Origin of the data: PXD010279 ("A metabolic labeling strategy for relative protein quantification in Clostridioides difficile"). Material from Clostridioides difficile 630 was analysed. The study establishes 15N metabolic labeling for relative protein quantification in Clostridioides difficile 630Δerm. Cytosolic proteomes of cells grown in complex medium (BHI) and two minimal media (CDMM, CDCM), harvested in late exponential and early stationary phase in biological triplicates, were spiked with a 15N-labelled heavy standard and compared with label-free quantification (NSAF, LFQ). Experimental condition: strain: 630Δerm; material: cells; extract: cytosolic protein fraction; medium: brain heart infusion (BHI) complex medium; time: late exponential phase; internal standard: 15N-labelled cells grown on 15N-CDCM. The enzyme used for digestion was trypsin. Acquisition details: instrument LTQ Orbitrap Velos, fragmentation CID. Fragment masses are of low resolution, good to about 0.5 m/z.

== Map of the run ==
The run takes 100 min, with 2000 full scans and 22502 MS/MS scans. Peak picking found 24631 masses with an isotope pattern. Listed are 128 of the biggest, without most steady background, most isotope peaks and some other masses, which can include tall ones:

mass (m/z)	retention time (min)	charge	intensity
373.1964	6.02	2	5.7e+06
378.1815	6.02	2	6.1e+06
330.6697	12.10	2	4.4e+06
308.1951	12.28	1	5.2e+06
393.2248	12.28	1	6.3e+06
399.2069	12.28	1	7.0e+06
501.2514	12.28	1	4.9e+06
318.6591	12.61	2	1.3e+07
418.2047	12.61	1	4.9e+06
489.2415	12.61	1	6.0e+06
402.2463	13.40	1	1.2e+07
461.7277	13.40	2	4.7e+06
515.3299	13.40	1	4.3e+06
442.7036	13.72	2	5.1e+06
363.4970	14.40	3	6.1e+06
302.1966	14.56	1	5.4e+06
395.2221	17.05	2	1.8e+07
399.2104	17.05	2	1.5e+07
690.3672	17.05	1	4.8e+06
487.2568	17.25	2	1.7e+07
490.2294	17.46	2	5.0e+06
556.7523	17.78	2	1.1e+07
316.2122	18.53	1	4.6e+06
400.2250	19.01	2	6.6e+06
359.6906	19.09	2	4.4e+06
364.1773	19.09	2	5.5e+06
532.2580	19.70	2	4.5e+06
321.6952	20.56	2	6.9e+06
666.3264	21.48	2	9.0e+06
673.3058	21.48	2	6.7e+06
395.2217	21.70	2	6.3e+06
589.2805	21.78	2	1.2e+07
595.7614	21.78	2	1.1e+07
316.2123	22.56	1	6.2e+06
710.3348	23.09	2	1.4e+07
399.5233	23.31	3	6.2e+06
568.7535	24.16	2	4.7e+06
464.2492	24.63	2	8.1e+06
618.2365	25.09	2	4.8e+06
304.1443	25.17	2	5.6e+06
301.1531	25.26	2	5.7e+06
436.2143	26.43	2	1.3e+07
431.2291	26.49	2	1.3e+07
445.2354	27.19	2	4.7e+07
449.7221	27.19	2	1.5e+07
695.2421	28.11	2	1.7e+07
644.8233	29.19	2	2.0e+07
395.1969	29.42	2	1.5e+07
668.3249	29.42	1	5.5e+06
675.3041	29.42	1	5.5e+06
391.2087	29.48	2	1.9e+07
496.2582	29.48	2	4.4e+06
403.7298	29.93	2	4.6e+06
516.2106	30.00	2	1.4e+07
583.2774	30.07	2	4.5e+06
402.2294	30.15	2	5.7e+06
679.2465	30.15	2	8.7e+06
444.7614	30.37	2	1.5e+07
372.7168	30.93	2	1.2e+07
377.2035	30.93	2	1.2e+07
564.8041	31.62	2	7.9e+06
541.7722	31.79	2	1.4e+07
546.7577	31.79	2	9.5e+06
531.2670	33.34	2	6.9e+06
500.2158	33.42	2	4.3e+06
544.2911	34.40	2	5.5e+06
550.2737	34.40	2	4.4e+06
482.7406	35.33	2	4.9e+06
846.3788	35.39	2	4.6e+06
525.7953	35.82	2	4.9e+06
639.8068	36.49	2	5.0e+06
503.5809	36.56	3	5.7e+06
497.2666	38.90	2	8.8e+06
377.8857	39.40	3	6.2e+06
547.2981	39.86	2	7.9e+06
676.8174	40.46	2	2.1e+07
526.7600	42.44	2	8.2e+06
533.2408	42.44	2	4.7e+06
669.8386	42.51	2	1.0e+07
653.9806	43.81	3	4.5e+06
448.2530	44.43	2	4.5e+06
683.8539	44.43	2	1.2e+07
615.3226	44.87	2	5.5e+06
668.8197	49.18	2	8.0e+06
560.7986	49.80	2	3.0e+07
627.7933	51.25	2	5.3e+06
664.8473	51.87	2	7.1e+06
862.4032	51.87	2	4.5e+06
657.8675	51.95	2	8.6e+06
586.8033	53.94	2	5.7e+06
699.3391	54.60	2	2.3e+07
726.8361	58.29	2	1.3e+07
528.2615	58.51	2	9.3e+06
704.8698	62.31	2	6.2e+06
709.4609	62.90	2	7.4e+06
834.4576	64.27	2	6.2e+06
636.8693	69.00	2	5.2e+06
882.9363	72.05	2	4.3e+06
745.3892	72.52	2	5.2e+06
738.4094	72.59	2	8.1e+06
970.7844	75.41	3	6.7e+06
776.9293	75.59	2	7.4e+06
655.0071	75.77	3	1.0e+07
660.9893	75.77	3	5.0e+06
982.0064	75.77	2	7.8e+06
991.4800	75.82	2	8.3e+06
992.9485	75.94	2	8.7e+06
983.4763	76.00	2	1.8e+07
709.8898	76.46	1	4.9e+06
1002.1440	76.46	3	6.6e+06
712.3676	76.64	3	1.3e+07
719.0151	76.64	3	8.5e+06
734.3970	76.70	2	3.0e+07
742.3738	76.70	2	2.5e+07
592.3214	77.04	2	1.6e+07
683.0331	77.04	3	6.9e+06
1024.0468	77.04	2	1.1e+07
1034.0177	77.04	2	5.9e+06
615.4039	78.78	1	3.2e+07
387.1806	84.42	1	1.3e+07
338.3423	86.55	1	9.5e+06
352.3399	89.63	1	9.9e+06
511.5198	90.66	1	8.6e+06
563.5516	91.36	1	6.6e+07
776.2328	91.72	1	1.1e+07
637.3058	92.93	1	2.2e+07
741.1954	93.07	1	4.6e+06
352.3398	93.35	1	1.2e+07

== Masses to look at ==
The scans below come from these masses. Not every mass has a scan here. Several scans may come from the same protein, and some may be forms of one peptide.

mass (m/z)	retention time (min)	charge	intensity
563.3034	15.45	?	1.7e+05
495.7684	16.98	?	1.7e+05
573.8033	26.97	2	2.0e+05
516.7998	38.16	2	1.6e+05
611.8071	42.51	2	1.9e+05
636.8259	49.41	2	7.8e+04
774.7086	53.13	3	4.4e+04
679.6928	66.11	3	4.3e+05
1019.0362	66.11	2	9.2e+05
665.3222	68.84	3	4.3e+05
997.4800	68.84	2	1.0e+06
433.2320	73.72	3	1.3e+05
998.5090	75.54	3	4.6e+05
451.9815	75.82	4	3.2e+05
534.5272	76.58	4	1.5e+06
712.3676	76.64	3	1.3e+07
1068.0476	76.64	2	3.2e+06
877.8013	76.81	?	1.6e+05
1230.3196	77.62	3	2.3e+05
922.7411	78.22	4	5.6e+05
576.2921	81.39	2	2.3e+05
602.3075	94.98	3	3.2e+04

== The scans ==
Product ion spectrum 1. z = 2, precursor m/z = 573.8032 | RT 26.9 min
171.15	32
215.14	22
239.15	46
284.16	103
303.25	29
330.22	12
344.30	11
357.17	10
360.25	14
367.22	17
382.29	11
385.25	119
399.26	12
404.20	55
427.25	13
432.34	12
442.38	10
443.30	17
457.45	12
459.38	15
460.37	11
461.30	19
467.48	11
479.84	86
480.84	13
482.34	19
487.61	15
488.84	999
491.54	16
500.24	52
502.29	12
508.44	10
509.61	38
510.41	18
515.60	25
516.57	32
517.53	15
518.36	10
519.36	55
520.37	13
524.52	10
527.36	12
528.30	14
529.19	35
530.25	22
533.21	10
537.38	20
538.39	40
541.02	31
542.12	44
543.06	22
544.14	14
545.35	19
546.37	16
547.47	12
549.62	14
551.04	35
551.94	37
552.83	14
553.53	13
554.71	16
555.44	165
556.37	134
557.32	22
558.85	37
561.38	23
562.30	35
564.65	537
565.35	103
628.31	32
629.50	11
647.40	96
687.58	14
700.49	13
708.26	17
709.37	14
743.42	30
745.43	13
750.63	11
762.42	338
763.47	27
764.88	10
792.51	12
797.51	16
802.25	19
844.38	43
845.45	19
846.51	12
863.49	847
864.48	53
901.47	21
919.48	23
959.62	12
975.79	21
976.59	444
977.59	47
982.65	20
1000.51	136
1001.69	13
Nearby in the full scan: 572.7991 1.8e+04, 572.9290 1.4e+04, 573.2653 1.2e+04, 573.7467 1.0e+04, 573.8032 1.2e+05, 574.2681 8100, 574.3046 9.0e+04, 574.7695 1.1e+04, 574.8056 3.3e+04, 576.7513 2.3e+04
Putative IDs:
* AVITDQDTGVK (very high)
What each peak is: 488.84: y9++ | 863.49: y8 | 564.65: p-H2O++ | 976.59: y9 | 762.42: y7 | 1000.51: b10 | 385.25: b4 | 284.16: b3 | 647.40: y6 | 479.84: y9-H2O++ | 519.36: y5 | 404.20: y4 | 864.48: y8 13C | 500.24: b5 | 977.59: y9 13C | 844.38: b8 | 538.39: y10++ | 628.31: b6 | 171.15: b2 | 743.42: b7 | 303.25: y3 | 763.47: y7 13C | 901.47: b9 | 520.37: y5 13C | 1001.69: b10 13C | 629.50: b6 13C

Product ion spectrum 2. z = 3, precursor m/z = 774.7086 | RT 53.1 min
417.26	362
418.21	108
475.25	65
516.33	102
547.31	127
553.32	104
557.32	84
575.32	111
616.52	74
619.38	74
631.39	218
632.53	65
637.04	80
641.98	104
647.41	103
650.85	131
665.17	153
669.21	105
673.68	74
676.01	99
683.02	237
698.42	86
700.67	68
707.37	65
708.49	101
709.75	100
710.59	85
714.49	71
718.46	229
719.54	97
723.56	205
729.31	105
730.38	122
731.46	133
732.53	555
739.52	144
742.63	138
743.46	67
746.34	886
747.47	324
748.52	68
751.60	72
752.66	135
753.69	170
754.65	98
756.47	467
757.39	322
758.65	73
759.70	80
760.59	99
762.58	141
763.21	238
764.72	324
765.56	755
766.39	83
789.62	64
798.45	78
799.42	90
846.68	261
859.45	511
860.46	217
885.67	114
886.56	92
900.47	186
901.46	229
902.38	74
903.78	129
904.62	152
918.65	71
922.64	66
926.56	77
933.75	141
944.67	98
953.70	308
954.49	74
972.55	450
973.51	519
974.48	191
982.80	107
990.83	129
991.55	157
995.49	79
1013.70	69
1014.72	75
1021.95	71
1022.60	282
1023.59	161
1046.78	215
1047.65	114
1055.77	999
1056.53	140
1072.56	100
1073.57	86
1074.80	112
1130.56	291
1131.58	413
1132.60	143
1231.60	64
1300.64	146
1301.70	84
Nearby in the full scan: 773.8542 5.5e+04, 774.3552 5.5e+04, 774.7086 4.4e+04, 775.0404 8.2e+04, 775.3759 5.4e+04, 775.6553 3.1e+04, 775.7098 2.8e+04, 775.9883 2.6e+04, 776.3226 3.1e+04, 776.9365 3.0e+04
Putative IDs:
* LVEDGGFGHTSSLYIDDVNQR (high)
What each peak is: 1055.77: y19++ | 746.34: y6 | 732.53: b14++ | 859.45: y7 | 417.26: y3 | 747.47: y6 13C | 953.70: b18++ | 1022.60: y8 | 846.68: b16++ | 718.46: b7 | 631.39: y5 | 860.46: y7 13C | 723.56: b14-H2O++ | 1023.59: y8 13C | 1300.64: b13 | 933.75: y17++ | 650.85: b13++ | 1074.80: b20++ | 418.21: y3 13C | 553.32: b6-H2O | 641.98: b13-H2O++ | 516.33: y4 | 944.67: b18-H2O++ | 719.54: b7 13C | 1301.70: b13 13C | 995.49: b10-H2O | 632.53: y5 13C

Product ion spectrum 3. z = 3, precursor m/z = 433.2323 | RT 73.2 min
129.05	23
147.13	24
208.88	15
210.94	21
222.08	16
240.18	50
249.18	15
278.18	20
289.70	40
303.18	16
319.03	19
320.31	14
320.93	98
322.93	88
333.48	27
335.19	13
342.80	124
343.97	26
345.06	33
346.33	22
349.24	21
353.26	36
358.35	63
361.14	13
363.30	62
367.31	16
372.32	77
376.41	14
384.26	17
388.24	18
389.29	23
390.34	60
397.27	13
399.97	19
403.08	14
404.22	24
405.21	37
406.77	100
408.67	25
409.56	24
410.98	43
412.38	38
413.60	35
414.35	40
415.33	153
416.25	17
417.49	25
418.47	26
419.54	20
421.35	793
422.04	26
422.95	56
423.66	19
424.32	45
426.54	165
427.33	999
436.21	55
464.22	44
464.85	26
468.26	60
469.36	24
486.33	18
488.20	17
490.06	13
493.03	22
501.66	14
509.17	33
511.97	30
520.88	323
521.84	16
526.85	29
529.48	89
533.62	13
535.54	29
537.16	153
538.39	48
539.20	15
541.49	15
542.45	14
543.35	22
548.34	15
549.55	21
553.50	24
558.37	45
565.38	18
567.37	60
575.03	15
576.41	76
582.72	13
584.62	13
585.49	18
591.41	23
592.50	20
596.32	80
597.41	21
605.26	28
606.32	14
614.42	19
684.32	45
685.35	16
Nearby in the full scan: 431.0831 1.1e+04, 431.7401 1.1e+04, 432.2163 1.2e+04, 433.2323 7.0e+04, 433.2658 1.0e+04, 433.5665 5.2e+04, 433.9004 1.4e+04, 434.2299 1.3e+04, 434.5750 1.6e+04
Putative IDs:
* EKLDKFTSAMK (very high)
What each peak is: 427.33: p-H2O+++ | 520.88: y9++ | 537.16: y5 | 342.80: y6++ | 406.77: y7++ | 436.21: y4 | 684.32: y6 | 147.13: y1 | 349.24: y3 | 278.18: y2 | 685.35: y6 13C

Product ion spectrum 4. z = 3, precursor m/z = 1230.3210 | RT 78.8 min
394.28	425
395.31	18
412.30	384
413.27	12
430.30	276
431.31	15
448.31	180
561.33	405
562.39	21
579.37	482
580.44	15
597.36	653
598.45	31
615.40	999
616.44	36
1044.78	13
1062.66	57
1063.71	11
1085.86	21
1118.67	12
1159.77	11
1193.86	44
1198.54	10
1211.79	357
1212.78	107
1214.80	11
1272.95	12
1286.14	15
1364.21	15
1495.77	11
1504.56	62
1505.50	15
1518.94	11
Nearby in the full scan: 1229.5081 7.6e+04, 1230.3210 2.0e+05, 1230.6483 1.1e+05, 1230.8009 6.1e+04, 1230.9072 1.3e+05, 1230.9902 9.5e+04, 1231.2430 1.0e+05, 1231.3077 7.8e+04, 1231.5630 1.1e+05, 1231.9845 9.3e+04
Putative IDs:
* SAYSSGKPAIGVGAGNTPAIIDDSADIKTAVNSILVSK at M+1 (low)
What each peak is: 430.30: y8++ | 1504.56: y31++ | 1085.86: y21++

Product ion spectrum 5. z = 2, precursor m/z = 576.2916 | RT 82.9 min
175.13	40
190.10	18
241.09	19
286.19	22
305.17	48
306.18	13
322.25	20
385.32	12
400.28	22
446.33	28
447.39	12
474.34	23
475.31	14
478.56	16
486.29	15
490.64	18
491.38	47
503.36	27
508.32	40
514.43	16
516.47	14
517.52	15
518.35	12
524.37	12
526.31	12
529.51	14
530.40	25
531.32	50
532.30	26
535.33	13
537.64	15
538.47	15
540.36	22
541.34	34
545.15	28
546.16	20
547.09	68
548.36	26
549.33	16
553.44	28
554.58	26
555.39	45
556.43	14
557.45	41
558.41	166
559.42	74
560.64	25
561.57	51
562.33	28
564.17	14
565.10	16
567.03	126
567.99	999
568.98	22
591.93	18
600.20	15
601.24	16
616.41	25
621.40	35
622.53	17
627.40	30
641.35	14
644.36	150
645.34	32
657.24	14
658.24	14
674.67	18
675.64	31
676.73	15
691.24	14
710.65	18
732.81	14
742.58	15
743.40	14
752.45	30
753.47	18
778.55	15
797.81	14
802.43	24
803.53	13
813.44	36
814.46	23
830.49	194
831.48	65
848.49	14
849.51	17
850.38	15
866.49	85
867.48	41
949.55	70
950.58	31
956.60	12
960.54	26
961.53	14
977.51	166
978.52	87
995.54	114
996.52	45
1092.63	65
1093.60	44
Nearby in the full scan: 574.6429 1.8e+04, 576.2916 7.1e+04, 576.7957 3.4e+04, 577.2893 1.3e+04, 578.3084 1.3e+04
Putative IDs:
* RENMLWFR (very high)
What each peak is: 830.49: b6 | 977.51: b7 | 644.36: b5 | 995.54: y7 | 866.49: y6 | 949.55: a7 | 831.48: b6 13C | 531.32: b4 | 305.17: y2-NH3 | 491.38: y3-NH3 | 996.52: y7 13C | 867.48: y6 13C | 508.32: y3 | 175.13: y1 | 813.44: b6-NH3 | 621.40: y4 | 645.34: b5 13C | 627.40: b5-NH3 | 752.45: y5 | 960.54: b7-NH3 | 616.41: a5 | 802.43: a6 | 814.46: b6-NH3 13C | 286.19: b2 | 400.28: b3 | 322.25: y2 | 753.47: y5 13C | 622.53: y4 13C | 961.53: b7-NH3 13C

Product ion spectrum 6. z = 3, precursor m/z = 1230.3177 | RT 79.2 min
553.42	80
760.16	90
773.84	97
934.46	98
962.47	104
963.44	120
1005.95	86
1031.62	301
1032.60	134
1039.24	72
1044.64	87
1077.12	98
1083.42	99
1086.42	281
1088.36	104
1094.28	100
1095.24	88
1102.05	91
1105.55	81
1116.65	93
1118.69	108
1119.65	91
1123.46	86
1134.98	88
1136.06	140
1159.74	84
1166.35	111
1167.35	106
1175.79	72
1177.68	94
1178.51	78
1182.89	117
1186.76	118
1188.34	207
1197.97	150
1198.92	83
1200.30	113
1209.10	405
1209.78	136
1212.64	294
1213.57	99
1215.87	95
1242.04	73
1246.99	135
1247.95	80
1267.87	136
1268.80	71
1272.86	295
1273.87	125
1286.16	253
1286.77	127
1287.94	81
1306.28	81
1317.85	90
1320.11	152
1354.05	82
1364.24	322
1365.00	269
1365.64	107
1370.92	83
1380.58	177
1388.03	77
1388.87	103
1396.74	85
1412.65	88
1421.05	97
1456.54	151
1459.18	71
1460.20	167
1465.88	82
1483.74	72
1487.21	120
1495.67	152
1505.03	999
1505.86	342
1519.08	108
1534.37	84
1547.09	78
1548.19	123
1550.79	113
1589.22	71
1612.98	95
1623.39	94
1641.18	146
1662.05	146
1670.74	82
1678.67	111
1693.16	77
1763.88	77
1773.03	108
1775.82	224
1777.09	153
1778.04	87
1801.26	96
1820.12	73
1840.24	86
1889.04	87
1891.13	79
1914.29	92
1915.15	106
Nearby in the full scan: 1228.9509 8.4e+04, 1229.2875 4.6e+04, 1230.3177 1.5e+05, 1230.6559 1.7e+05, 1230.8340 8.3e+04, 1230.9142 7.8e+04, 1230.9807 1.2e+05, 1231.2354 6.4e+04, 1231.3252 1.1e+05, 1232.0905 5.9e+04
Putative IDs:
* SAYSSGKPAIGVGAGN[+0.9840]TPAIIDDSADIKTAVNSILVSK (low)
* SAYSSGKPAIGVGAGNTPAIIDDSADIKTAVN[+0.9840]SILVSK (very low)
These differ only in where the modification sits.
What each peak is (first sequence): 1505.03: y31++ | 1209.10: b26++ | 1364.24: y28++ | 1031.62: y10 | 1272.86: y12 | 1286.16: y26++ | 1775.82: y17 | 1380.58: b29++ | 1456.54: y30++ or b31-H2O++ | 1641.18: y34++ | 1136.06: y22++ | 1032.60: y10 13C | 1273.87: y12 13C | 1200.30: b26-H2O++ | 1118.69: b12 | 962.47: b10 | 1421.05: y29++ | 1119.65: b12 13C | 1889.04: y18 | 1123.46: y35+++ | 1159.74: y11 | 553.42: b6 | 1388.03: y13 | 1175.79: b13

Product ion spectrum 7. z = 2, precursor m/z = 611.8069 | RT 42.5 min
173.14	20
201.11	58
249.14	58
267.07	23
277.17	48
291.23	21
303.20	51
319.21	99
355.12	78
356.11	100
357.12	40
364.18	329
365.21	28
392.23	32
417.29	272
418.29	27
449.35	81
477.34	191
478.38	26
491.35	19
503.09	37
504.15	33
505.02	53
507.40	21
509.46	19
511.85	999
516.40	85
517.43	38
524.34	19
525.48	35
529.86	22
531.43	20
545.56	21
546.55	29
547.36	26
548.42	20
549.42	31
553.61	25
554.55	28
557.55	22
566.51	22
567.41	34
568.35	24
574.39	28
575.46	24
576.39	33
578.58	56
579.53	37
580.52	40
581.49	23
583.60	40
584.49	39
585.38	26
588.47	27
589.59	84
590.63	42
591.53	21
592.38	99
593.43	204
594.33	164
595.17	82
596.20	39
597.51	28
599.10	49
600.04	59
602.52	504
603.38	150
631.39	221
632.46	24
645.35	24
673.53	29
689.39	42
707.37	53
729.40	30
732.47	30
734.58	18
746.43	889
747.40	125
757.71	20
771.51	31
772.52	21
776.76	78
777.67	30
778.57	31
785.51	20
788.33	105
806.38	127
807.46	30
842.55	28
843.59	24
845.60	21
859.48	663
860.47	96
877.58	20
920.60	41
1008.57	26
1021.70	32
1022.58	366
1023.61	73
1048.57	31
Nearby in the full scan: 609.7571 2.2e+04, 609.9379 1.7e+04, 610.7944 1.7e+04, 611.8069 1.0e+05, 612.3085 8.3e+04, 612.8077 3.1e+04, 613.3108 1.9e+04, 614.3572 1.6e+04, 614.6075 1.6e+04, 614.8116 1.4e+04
Against scan 2, the neutral mass is about 1099.50 Da lighter. Shared peaks include scan 2's y3, y4, y5, y6, y7 and y8. Moved by the same mass: that scan's b13 to 201.11 (b2 here).
Putative IDs:
* SLYIDDVNQR (very high)
What each peak is: 511.85: y8++ | 746.43: y6 | 859.48: y7 | 602.52: p-H2O++ | 1022.58: y8 | 364.18: b3 | 417.29: y3 | 631.39: y5 | 477.34: b4 | 806.38: b7 | 747.40: y6 13C | 592.38: b5 | 860.47: y7 13C | 516.40: y4 | 449.35: a4 | 1023.61: y8 13C | 201.11: b2 | 707.37: b6 | 303.20: y2 | 689.39: b6-H2O | 920.60: b8 | 517.43: y4 13C | 1048.57: b9 | 729.40: y6-NH3 | 807.46: b7 13C | 574.39: b5-H2O | 365.21: b3 13C | 418.29: y3 13C | 478.38: b4 13C | 632.46: y5 13C | 173.14: a2

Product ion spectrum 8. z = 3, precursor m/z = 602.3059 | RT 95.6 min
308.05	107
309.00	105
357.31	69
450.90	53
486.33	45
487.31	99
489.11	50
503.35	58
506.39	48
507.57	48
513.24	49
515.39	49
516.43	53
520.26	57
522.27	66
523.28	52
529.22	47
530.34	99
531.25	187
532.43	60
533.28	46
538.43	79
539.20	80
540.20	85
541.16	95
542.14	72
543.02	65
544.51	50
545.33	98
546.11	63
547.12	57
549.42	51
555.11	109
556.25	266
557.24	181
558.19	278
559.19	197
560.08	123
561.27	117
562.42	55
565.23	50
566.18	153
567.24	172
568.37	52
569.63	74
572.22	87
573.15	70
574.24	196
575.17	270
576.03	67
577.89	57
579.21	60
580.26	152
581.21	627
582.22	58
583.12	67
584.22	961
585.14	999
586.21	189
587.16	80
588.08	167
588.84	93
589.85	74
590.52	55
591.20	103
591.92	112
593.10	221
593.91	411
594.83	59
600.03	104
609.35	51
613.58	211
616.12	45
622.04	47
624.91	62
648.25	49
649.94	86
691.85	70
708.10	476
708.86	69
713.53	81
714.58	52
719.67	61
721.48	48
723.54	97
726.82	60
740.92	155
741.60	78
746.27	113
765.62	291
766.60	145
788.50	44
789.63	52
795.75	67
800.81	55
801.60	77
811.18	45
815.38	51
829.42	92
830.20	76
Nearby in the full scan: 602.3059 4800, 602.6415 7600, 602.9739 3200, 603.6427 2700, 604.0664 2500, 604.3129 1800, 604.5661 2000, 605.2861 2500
Putative IDs:
* M[+15.9949]GAFSQYKYPEALKR (high)
What each peak is: 584.22: y9++ | 765.62: y12++ | 487.31: y4 | 829.42: y14++ | 713.53: y6

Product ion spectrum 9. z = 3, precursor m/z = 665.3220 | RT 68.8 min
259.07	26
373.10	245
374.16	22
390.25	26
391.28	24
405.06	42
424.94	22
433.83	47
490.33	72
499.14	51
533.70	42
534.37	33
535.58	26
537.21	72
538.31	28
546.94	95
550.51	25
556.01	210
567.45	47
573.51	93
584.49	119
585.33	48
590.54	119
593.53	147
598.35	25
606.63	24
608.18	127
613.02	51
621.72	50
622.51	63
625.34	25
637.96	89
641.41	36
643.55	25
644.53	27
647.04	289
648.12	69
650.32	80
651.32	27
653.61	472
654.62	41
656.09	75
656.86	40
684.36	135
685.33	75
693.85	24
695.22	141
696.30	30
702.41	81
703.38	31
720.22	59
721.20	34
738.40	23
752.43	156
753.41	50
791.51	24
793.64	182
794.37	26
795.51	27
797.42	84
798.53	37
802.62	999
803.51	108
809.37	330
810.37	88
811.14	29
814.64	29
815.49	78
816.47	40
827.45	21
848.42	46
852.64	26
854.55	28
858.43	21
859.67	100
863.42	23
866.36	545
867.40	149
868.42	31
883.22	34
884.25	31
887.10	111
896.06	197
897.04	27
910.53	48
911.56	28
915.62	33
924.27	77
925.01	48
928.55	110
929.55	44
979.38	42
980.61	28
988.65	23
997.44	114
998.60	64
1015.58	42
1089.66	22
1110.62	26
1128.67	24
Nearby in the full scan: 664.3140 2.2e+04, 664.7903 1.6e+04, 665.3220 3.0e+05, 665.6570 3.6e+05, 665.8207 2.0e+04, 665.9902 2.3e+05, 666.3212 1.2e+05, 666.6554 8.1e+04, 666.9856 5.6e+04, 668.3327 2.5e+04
Putative IDs:
* EFNPDVIISIGGGSAM[+15.9949]DAGK (very high)
What each peak is: 802.62: y17++ | 866.36: y10 | 809.37: y9 | 647.04: y14++ | 373.10: b3-H2O or y4-NH3 | 556.01: b10-H2O++ | 896.06: b18++ | 752.43: y8 | 867.40: y10 13C | 593.53: b11++ | 695.22: y7 | 684.36: b6-H2O | 608.18: y6 | 584.49: b11-H2O++ | 590.54: y13++ | 997.44: b9-H2O | 887.10: b18-H2O++ | 928.55: b8 | 859.67: y18++ | 637.96: y14-H2O++ | 810.37: y9 13C | 797.42: b7-H2O | 702.41: b6 | 650.32: b13++ | 815.49: b7 | 537.21: y5 | 998.60: b9-H2O 13C | 753.41: y8 13C | 929.55: b8 13C | 979.38: y11 | 1015.58: b9 | 816.47: b7 13C | 798.53: b7-H2O 13C | 703.38: b6 13C | 538.31: y5 13C | 390.25: y4 | 1128.67: b10

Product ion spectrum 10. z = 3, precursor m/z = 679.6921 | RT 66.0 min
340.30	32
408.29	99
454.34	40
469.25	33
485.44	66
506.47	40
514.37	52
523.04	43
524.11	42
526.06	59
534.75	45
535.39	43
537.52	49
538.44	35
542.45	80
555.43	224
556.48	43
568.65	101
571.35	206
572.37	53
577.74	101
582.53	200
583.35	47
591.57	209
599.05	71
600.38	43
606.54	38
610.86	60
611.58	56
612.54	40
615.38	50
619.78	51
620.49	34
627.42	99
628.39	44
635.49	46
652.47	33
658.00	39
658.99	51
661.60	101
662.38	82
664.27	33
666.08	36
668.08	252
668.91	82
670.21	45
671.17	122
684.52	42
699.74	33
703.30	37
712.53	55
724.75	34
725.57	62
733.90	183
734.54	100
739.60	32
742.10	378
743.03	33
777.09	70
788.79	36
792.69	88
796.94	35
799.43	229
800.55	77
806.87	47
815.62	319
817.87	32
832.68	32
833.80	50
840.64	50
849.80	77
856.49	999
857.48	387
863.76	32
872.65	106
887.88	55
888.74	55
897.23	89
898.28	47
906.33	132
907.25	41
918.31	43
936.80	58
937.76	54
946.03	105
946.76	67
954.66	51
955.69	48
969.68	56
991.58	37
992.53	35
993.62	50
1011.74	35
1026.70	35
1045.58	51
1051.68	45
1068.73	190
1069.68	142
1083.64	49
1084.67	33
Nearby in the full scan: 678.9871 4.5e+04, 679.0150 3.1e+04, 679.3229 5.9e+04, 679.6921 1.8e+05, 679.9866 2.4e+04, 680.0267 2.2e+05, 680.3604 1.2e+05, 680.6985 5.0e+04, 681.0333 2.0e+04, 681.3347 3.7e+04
Putative IDs:
* ILINTPSSQGGIGDLYNFK (very high)
What each peak is: 856.49: y7 | 857.48: y7 13C | 742.10: y14++ | 815.62: b16++ | 799.43: y6 | 555.43: b5 | 591.57: b12++ | 571.35: y4 | 582.53: b12-H2O++ | 1068.73: b11 | 733.90: b15++ | 1069.68: b11 13C | 906.33: y17++ | 872.65: b17++ | 946.03: b18++ | 408.29: y3 | 897.23: y17-H2O++ | 792.69: y15++ | 800.55: y6 13C | 572.37: y4 13C | 954.66: b9 | 1083.64: y10 | 556.48: b5 13C | 454.34: b4 | 652.47: b6 | 1084.67: y10 13C | 340.30: b3

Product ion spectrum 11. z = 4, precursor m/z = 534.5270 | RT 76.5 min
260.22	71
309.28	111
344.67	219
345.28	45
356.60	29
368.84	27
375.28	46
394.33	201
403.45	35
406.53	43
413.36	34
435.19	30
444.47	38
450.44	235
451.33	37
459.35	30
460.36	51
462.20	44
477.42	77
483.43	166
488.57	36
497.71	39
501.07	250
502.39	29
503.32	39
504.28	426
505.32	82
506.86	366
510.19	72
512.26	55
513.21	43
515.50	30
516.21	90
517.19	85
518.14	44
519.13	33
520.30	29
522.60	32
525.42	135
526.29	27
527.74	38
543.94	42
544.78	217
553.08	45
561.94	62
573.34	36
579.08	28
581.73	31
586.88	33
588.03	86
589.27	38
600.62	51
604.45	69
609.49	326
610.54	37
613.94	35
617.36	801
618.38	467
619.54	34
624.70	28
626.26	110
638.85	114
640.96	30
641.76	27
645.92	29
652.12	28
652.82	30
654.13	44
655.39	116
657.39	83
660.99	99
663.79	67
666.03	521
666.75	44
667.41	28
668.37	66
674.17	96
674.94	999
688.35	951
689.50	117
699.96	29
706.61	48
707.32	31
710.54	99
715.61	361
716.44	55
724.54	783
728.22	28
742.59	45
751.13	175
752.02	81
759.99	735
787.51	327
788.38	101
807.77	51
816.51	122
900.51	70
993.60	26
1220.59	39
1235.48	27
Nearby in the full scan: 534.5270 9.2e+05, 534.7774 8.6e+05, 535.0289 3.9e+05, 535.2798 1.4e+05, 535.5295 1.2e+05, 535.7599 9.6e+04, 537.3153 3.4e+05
Putative IDs:
* GNSDEEKFQSLLVAIEDLK (very high)
What each peak is: 674.94: b12++ | 688.35: y6 | 617.36: y5 | 724.54: b13++ | 759.99: b14++ | 666.03: b12-H2O++ | 504.28: y4 | 715.61: b13-H2O++ | 787.51: y7 | 609.49: b11-H2O++ | 344.67: y6++ | 394.33: y7++ | 751.13: b14-H2O++ | 816.51: b15++ | 689.50: y6 13C | 655.39: y17+++ | 309.28: y5++ | 788.38: y7 13C | 588.03: y15+++ | 505.32: y4 13C | 260.22: y2 | 900.51: y8 | 375.28: y3 | 503.32: b5 | 1235.48: b11

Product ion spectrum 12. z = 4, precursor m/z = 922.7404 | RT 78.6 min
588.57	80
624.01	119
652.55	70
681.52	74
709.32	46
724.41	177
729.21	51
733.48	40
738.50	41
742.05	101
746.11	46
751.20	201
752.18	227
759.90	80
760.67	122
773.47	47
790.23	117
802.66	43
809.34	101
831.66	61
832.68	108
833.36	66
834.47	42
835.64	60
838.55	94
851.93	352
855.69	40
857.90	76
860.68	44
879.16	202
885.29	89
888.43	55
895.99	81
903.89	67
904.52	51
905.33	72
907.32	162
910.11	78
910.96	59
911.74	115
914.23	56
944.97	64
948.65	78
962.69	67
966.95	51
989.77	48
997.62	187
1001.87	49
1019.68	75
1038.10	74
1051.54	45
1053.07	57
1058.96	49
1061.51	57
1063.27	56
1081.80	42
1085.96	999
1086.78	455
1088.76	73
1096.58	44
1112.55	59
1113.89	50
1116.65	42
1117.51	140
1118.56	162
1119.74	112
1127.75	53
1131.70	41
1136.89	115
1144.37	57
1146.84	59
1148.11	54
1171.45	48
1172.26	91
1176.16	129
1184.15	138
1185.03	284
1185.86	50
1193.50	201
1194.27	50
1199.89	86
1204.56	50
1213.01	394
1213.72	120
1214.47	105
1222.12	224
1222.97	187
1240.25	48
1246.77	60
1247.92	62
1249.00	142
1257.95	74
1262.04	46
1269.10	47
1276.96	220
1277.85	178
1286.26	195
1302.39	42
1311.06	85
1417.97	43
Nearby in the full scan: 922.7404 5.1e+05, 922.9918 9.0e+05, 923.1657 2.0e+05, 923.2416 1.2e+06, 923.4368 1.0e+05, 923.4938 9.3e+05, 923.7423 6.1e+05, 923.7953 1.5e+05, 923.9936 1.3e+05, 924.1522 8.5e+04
Putative IDs:
* SAYSSGKPAIGVGAGNTPAIIDDSADIKTAVNSILVSK (high)
What each peak is: 1085.96: y21++ | 1213.01: y24-H2O++ or y24-NH3++ | 1222.12: y24++ | 1193.50: y23++ | 724.41: y21+++ | 1118.56: b12 | 624.01: b14++ | 1119.74: b12 13C | 838.55: y25+++ | 759.90: b17++ | 1246.77: b14

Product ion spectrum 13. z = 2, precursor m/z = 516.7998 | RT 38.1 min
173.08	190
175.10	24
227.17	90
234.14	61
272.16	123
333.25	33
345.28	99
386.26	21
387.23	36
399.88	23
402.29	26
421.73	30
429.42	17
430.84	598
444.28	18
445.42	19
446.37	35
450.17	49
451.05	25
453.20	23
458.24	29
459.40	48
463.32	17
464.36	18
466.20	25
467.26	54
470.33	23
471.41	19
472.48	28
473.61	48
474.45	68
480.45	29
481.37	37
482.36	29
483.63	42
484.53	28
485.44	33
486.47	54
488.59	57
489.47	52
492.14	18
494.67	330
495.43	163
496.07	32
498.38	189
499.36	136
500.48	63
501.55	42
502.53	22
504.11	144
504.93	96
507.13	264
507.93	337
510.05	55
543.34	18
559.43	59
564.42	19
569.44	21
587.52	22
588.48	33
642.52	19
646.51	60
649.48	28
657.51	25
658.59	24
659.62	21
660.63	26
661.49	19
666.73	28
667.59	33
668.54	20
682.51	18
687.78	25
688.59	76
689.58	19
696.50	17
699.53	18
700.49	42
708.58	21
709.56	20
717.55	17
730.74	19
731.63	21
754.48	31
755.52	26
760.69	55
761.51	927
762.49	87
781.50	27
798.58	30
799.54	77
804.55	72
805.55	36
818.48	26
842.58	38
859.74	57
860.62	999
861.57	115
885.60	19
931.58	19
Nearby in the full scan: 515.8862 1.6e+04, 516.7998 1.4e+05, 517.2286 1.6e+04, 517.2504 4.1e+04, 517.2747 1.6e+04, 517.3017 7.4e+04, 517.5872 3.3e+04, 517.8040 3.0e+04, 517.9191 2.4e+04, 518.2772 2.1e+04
Putative IDs:
* TAVN[+0.9840]SILVSK (very high)
What each peak is: 860.62: y8 | 761.51: y7 | 430.84: y8++ | 507.93: p-H2O++ | 173.08: b2 | 272.16: b3 | 861.57: y8 13C | 762.49: y7 13C | 799.54: b8 | 234.14: y2 | 646.51: y6 | 559.43: y5 | 700.49: b7 | 842.58: y8-H2O | 387.23: b4 | 446.37: y4 | 333.25: y3 | 781.50: b8-H2O | 569.44: b6-H2O

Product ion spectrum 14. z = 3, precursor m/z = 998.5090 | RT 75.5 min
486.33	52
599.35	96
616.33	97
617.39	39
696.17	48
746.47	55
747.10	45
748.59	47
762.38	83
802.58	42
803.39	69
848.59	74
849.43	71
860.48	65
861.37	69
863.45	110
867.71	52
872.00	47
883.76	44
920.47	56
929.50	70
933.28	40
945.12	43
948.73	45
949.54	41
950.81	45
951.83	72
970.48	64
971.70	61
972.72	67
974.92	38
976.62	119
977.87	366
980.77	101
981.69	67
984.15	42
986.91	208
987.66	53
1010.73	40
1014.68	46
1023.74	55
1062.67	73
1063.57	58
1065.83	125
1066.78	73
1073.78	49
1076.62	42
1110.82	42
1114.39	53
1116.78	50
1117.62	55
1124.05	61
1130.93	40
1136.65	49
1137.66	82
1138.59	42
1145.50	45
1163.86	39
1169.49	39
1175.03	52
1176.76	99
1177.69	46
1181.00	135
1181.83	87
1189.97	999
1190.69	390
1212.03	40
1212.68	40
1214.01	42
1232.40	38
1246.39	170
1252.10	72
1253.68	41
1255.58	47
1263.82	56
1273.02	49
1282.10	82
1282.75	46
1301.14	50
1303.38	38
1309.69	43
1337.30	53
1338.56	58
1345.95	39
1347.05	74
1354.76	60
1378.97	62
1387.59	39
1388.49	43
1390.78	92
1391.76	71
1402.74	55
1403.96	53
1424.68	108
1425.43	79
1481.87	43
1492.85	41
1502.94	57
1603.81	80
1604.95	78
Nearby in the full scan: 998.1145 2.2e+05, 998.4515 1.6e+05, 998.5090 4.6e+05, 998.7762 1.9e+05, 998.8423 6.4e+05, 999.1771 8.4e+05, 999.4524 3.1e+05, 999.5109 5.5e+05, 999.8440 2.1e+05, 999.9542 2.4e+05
Against scan 1, the neutral mass is about 1846.91 Da heavier. Shared peaks include scan 1's y7, y8 and y9.
Putative IDs:
* ANFVAIPTSAGTGSEVTPFAVITDQDTGVK (high)
What each peak is: 1189.97: y24++ | 1246.39: y25++ | 1181.00: y24-NH3++ or y24-H2O++ | 976.62: y9 | 863.45: y8 | 1424.68: b29++ | 616.33: b6 | 599.35: b6-NH3 | 1390.78: y13 | 762.38: y7 | 1282.10: y26++ | 1603.81: b17 | 1604.95: b17 13C | 1391.76: y13 13C | 860.48: y16++ | 617.39: b6 13C

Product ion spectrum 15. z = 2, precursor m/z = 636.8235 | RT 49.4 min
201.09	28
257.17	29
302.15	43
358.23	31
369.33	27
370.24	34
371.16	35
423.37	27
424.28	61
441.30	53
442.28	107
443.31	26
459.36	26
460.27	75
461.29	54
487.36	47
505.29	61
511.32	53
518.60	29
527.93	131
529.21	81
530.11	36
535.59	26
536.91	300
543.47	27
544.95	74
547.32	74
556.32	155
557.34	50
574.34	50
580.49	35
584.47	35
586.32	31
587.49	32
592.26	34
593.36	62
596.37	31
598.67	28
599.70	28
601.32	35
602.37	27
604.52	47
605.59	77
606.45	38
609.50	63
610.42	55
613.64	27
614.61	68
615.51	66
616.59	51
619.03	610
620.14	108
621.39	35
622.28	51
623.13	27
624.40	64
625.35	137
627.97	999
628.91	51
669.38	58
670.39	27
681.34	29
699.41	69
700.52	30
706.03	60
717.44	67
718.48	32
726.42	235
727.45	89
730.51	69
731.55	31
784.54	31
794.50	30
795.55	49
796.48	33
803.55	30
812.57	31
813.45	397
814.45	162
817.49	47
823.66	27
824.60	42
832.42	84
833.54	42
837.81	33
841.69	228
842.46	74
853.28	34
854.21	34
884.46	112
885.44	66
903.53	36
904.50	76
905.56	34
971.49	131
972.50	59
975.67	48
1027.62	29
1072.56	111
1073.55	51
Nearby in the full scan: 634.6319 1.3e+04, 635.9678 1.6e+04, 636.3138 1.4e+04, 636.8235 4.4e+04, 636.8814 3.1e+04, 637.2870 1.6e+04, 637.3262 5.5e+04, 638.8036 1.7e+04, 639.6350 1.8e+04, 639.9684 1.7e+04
Putative IDs:
* SLTSASGIDALTH (very high)
What each peak is: 627.97: p-H2O++ | 813.45: y8 | 536.91: y11++ | 726.42: y7 | 556.32: y5 | 971.49: y10 | 527.93: y11-H2O++ | 884.46: y9 | 1072.56: y11 | 442.28: b5-H2O | 727.45: y7 13C | 832.42: b9 | 529.21: b6-H2O | 460.27: b5 | 547.32: b6 | 699.41: b8-H2O | 717.44: b8 | 972.50: y10 13C | 669.38: y6 | 441.30: y4 | 1073.55: y11 13C | 557.34: y5 13C | 302.15: b3 | 833.54: b9 13C | 530.11: b6-H2O 13C | 903.53: b10 | 371.16: b4-H2O | 370.24: y3 | 718.48: b8 13C | 586.32: b7-H2O | 700.52: b8-H2O 13C | 257.17: y2 | 201.09: b2 | 670.39: y6 13C | 443.31: b5-H2O 13C

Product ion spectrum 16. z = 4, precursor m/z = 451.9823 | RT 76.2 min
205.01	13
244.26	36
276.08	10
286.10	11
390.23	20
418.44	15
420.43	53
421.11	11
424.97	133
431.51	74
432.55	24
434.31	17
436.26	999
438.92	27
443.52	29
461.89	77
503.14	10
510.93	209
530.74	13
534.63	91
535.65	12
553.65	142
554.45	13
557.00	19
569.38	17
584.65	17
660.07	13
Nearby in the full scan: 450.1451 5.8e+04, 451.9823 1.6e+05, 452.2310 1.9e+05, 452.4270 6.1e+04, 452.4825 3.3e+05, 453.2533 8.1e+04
Putative IDs:
* M[+15.9949]GAFSQYKYPEALKR (very high)
What each peak is: 510.93: y12+++ | 553.65: y14+++ | 534.63: y13+++ | 461.89: y11+++ | 244.26: y4++ | 438.92: y7++

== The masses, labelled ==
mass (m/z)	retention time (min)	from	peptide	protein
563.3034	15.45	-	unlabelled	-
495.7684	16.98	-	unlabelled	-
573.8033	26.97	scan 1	AVITDQDTGVK	Aldehyde-alcohol dehydrogenase (A0AB74Q8D4)
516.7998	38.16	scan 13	TAVN[+0.9840]SILVSK	Aldehyde-alcohol dehydrogenase (A0AB74Q8D4)
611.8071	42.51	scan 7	SLYIDDVNQR	Aldehyde-alcohol dehydrogenase (A0AB74Q8D4)
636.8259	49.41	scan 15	SLTSASGIDALTH	Aldehyde-alcohol dehydrogenase (A0AB74Q8D4)
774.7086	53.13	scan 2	LVEDGGFGHTSSLYIDDVNQR	Aldehyde-alcohol dehydrogenase (A0AB74Q8D4)
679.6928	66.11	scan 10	ILINTPSSQGGIGDLYNFK	Aldehyde-alcohol dehydrogenase (A0AB74Q8D4)
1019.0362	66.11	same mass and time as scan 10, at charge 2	ILINTPSSQGGIGDLYNFK	Aldehyde-alcohol dehydrogenase (A0AB74Q8D4)
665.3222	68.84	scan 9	EFNPDVIISIGGGSAM[+15.9949]DAGK	Aldehyde-alcohol dehydrogenase (A0AB74Q8D4)
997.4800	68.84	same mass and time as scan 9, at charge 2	EFNPDVIISIGGGSAM[+15.9949]DAGK	Aldehyde-alcohol dehydrogenase (A0AB74Q8D4)
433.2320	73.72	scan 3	EKLDKFTSAMK	Aldehyde-alcohol dehydrogenase (A0AB74Q8D4)
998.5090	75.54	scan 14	ANFVAIPTSAGTGSEVTPFAVITDQDTGVK	Aldehyde-alcohol dehydrogenase (A0AB74Q8D4)
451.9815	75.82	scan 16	M[+15.9949]GAFSQYKYPEALKR	Aldehyde-alcohol dehydrogenase (A0AB74Q8D4)
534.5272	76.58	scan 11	GNSDEEKFQSLLVAIEDLK	Aldehyde-alcohol dehydrogenase (A0AB74Q8D4)
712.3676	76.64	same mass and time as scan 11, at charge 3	GNSDEEKFQSLLVAIEDLK	Aldehyde-alcohol dehydrogenase (A0AB74Q8D4)
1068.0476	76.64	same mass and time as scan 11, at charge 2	GNSDEEKFQSLLVAIEDLK	Aldehyde-alcohol dehydrogenase (A0AB74Q8D4)
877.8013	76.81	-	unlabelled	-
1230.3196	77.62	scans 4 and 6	SAYSSGKPAIGVGAGN[+0.9840]TPAIIDDSADIKTAVNSILVSK (uncertain)	Aldehyde-alcohol dehydrogenase (A0AB74Q8D4), if the peptide is right
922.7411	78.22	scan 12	SAYSSGKPAIGVGAGNTPAIIDDSADIKTAVNSILVSK	Aldehyde-alcohol dehydrogenase (A0AB74Q8D4)
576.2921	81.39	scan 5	RENMLWFR	Aldehyde-alcohol dehydrogenase (A0AB74Q8D4)
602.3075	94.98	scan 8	M[+15.9949]GAFSQYKYPEALKR	Aldehyde-alcohol dehydrogenase (A0AB74Q8D4)

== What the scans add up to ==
- Scans 1, 2, 3, 5, 7, 8, 9, 10, 11, 12, 13, 14, 15 and 16: 13 peptides of Aldehyde-alcohol dehydrogenase (adhE_1, A0AB74Q8D4). These scans cover residues 221-258, 379-410, 414-432, 468-475, 555-574, 611-640, 666-678, 781-795 and 807-825 of its 884 residues. Scans 4 and 6 may belong here too.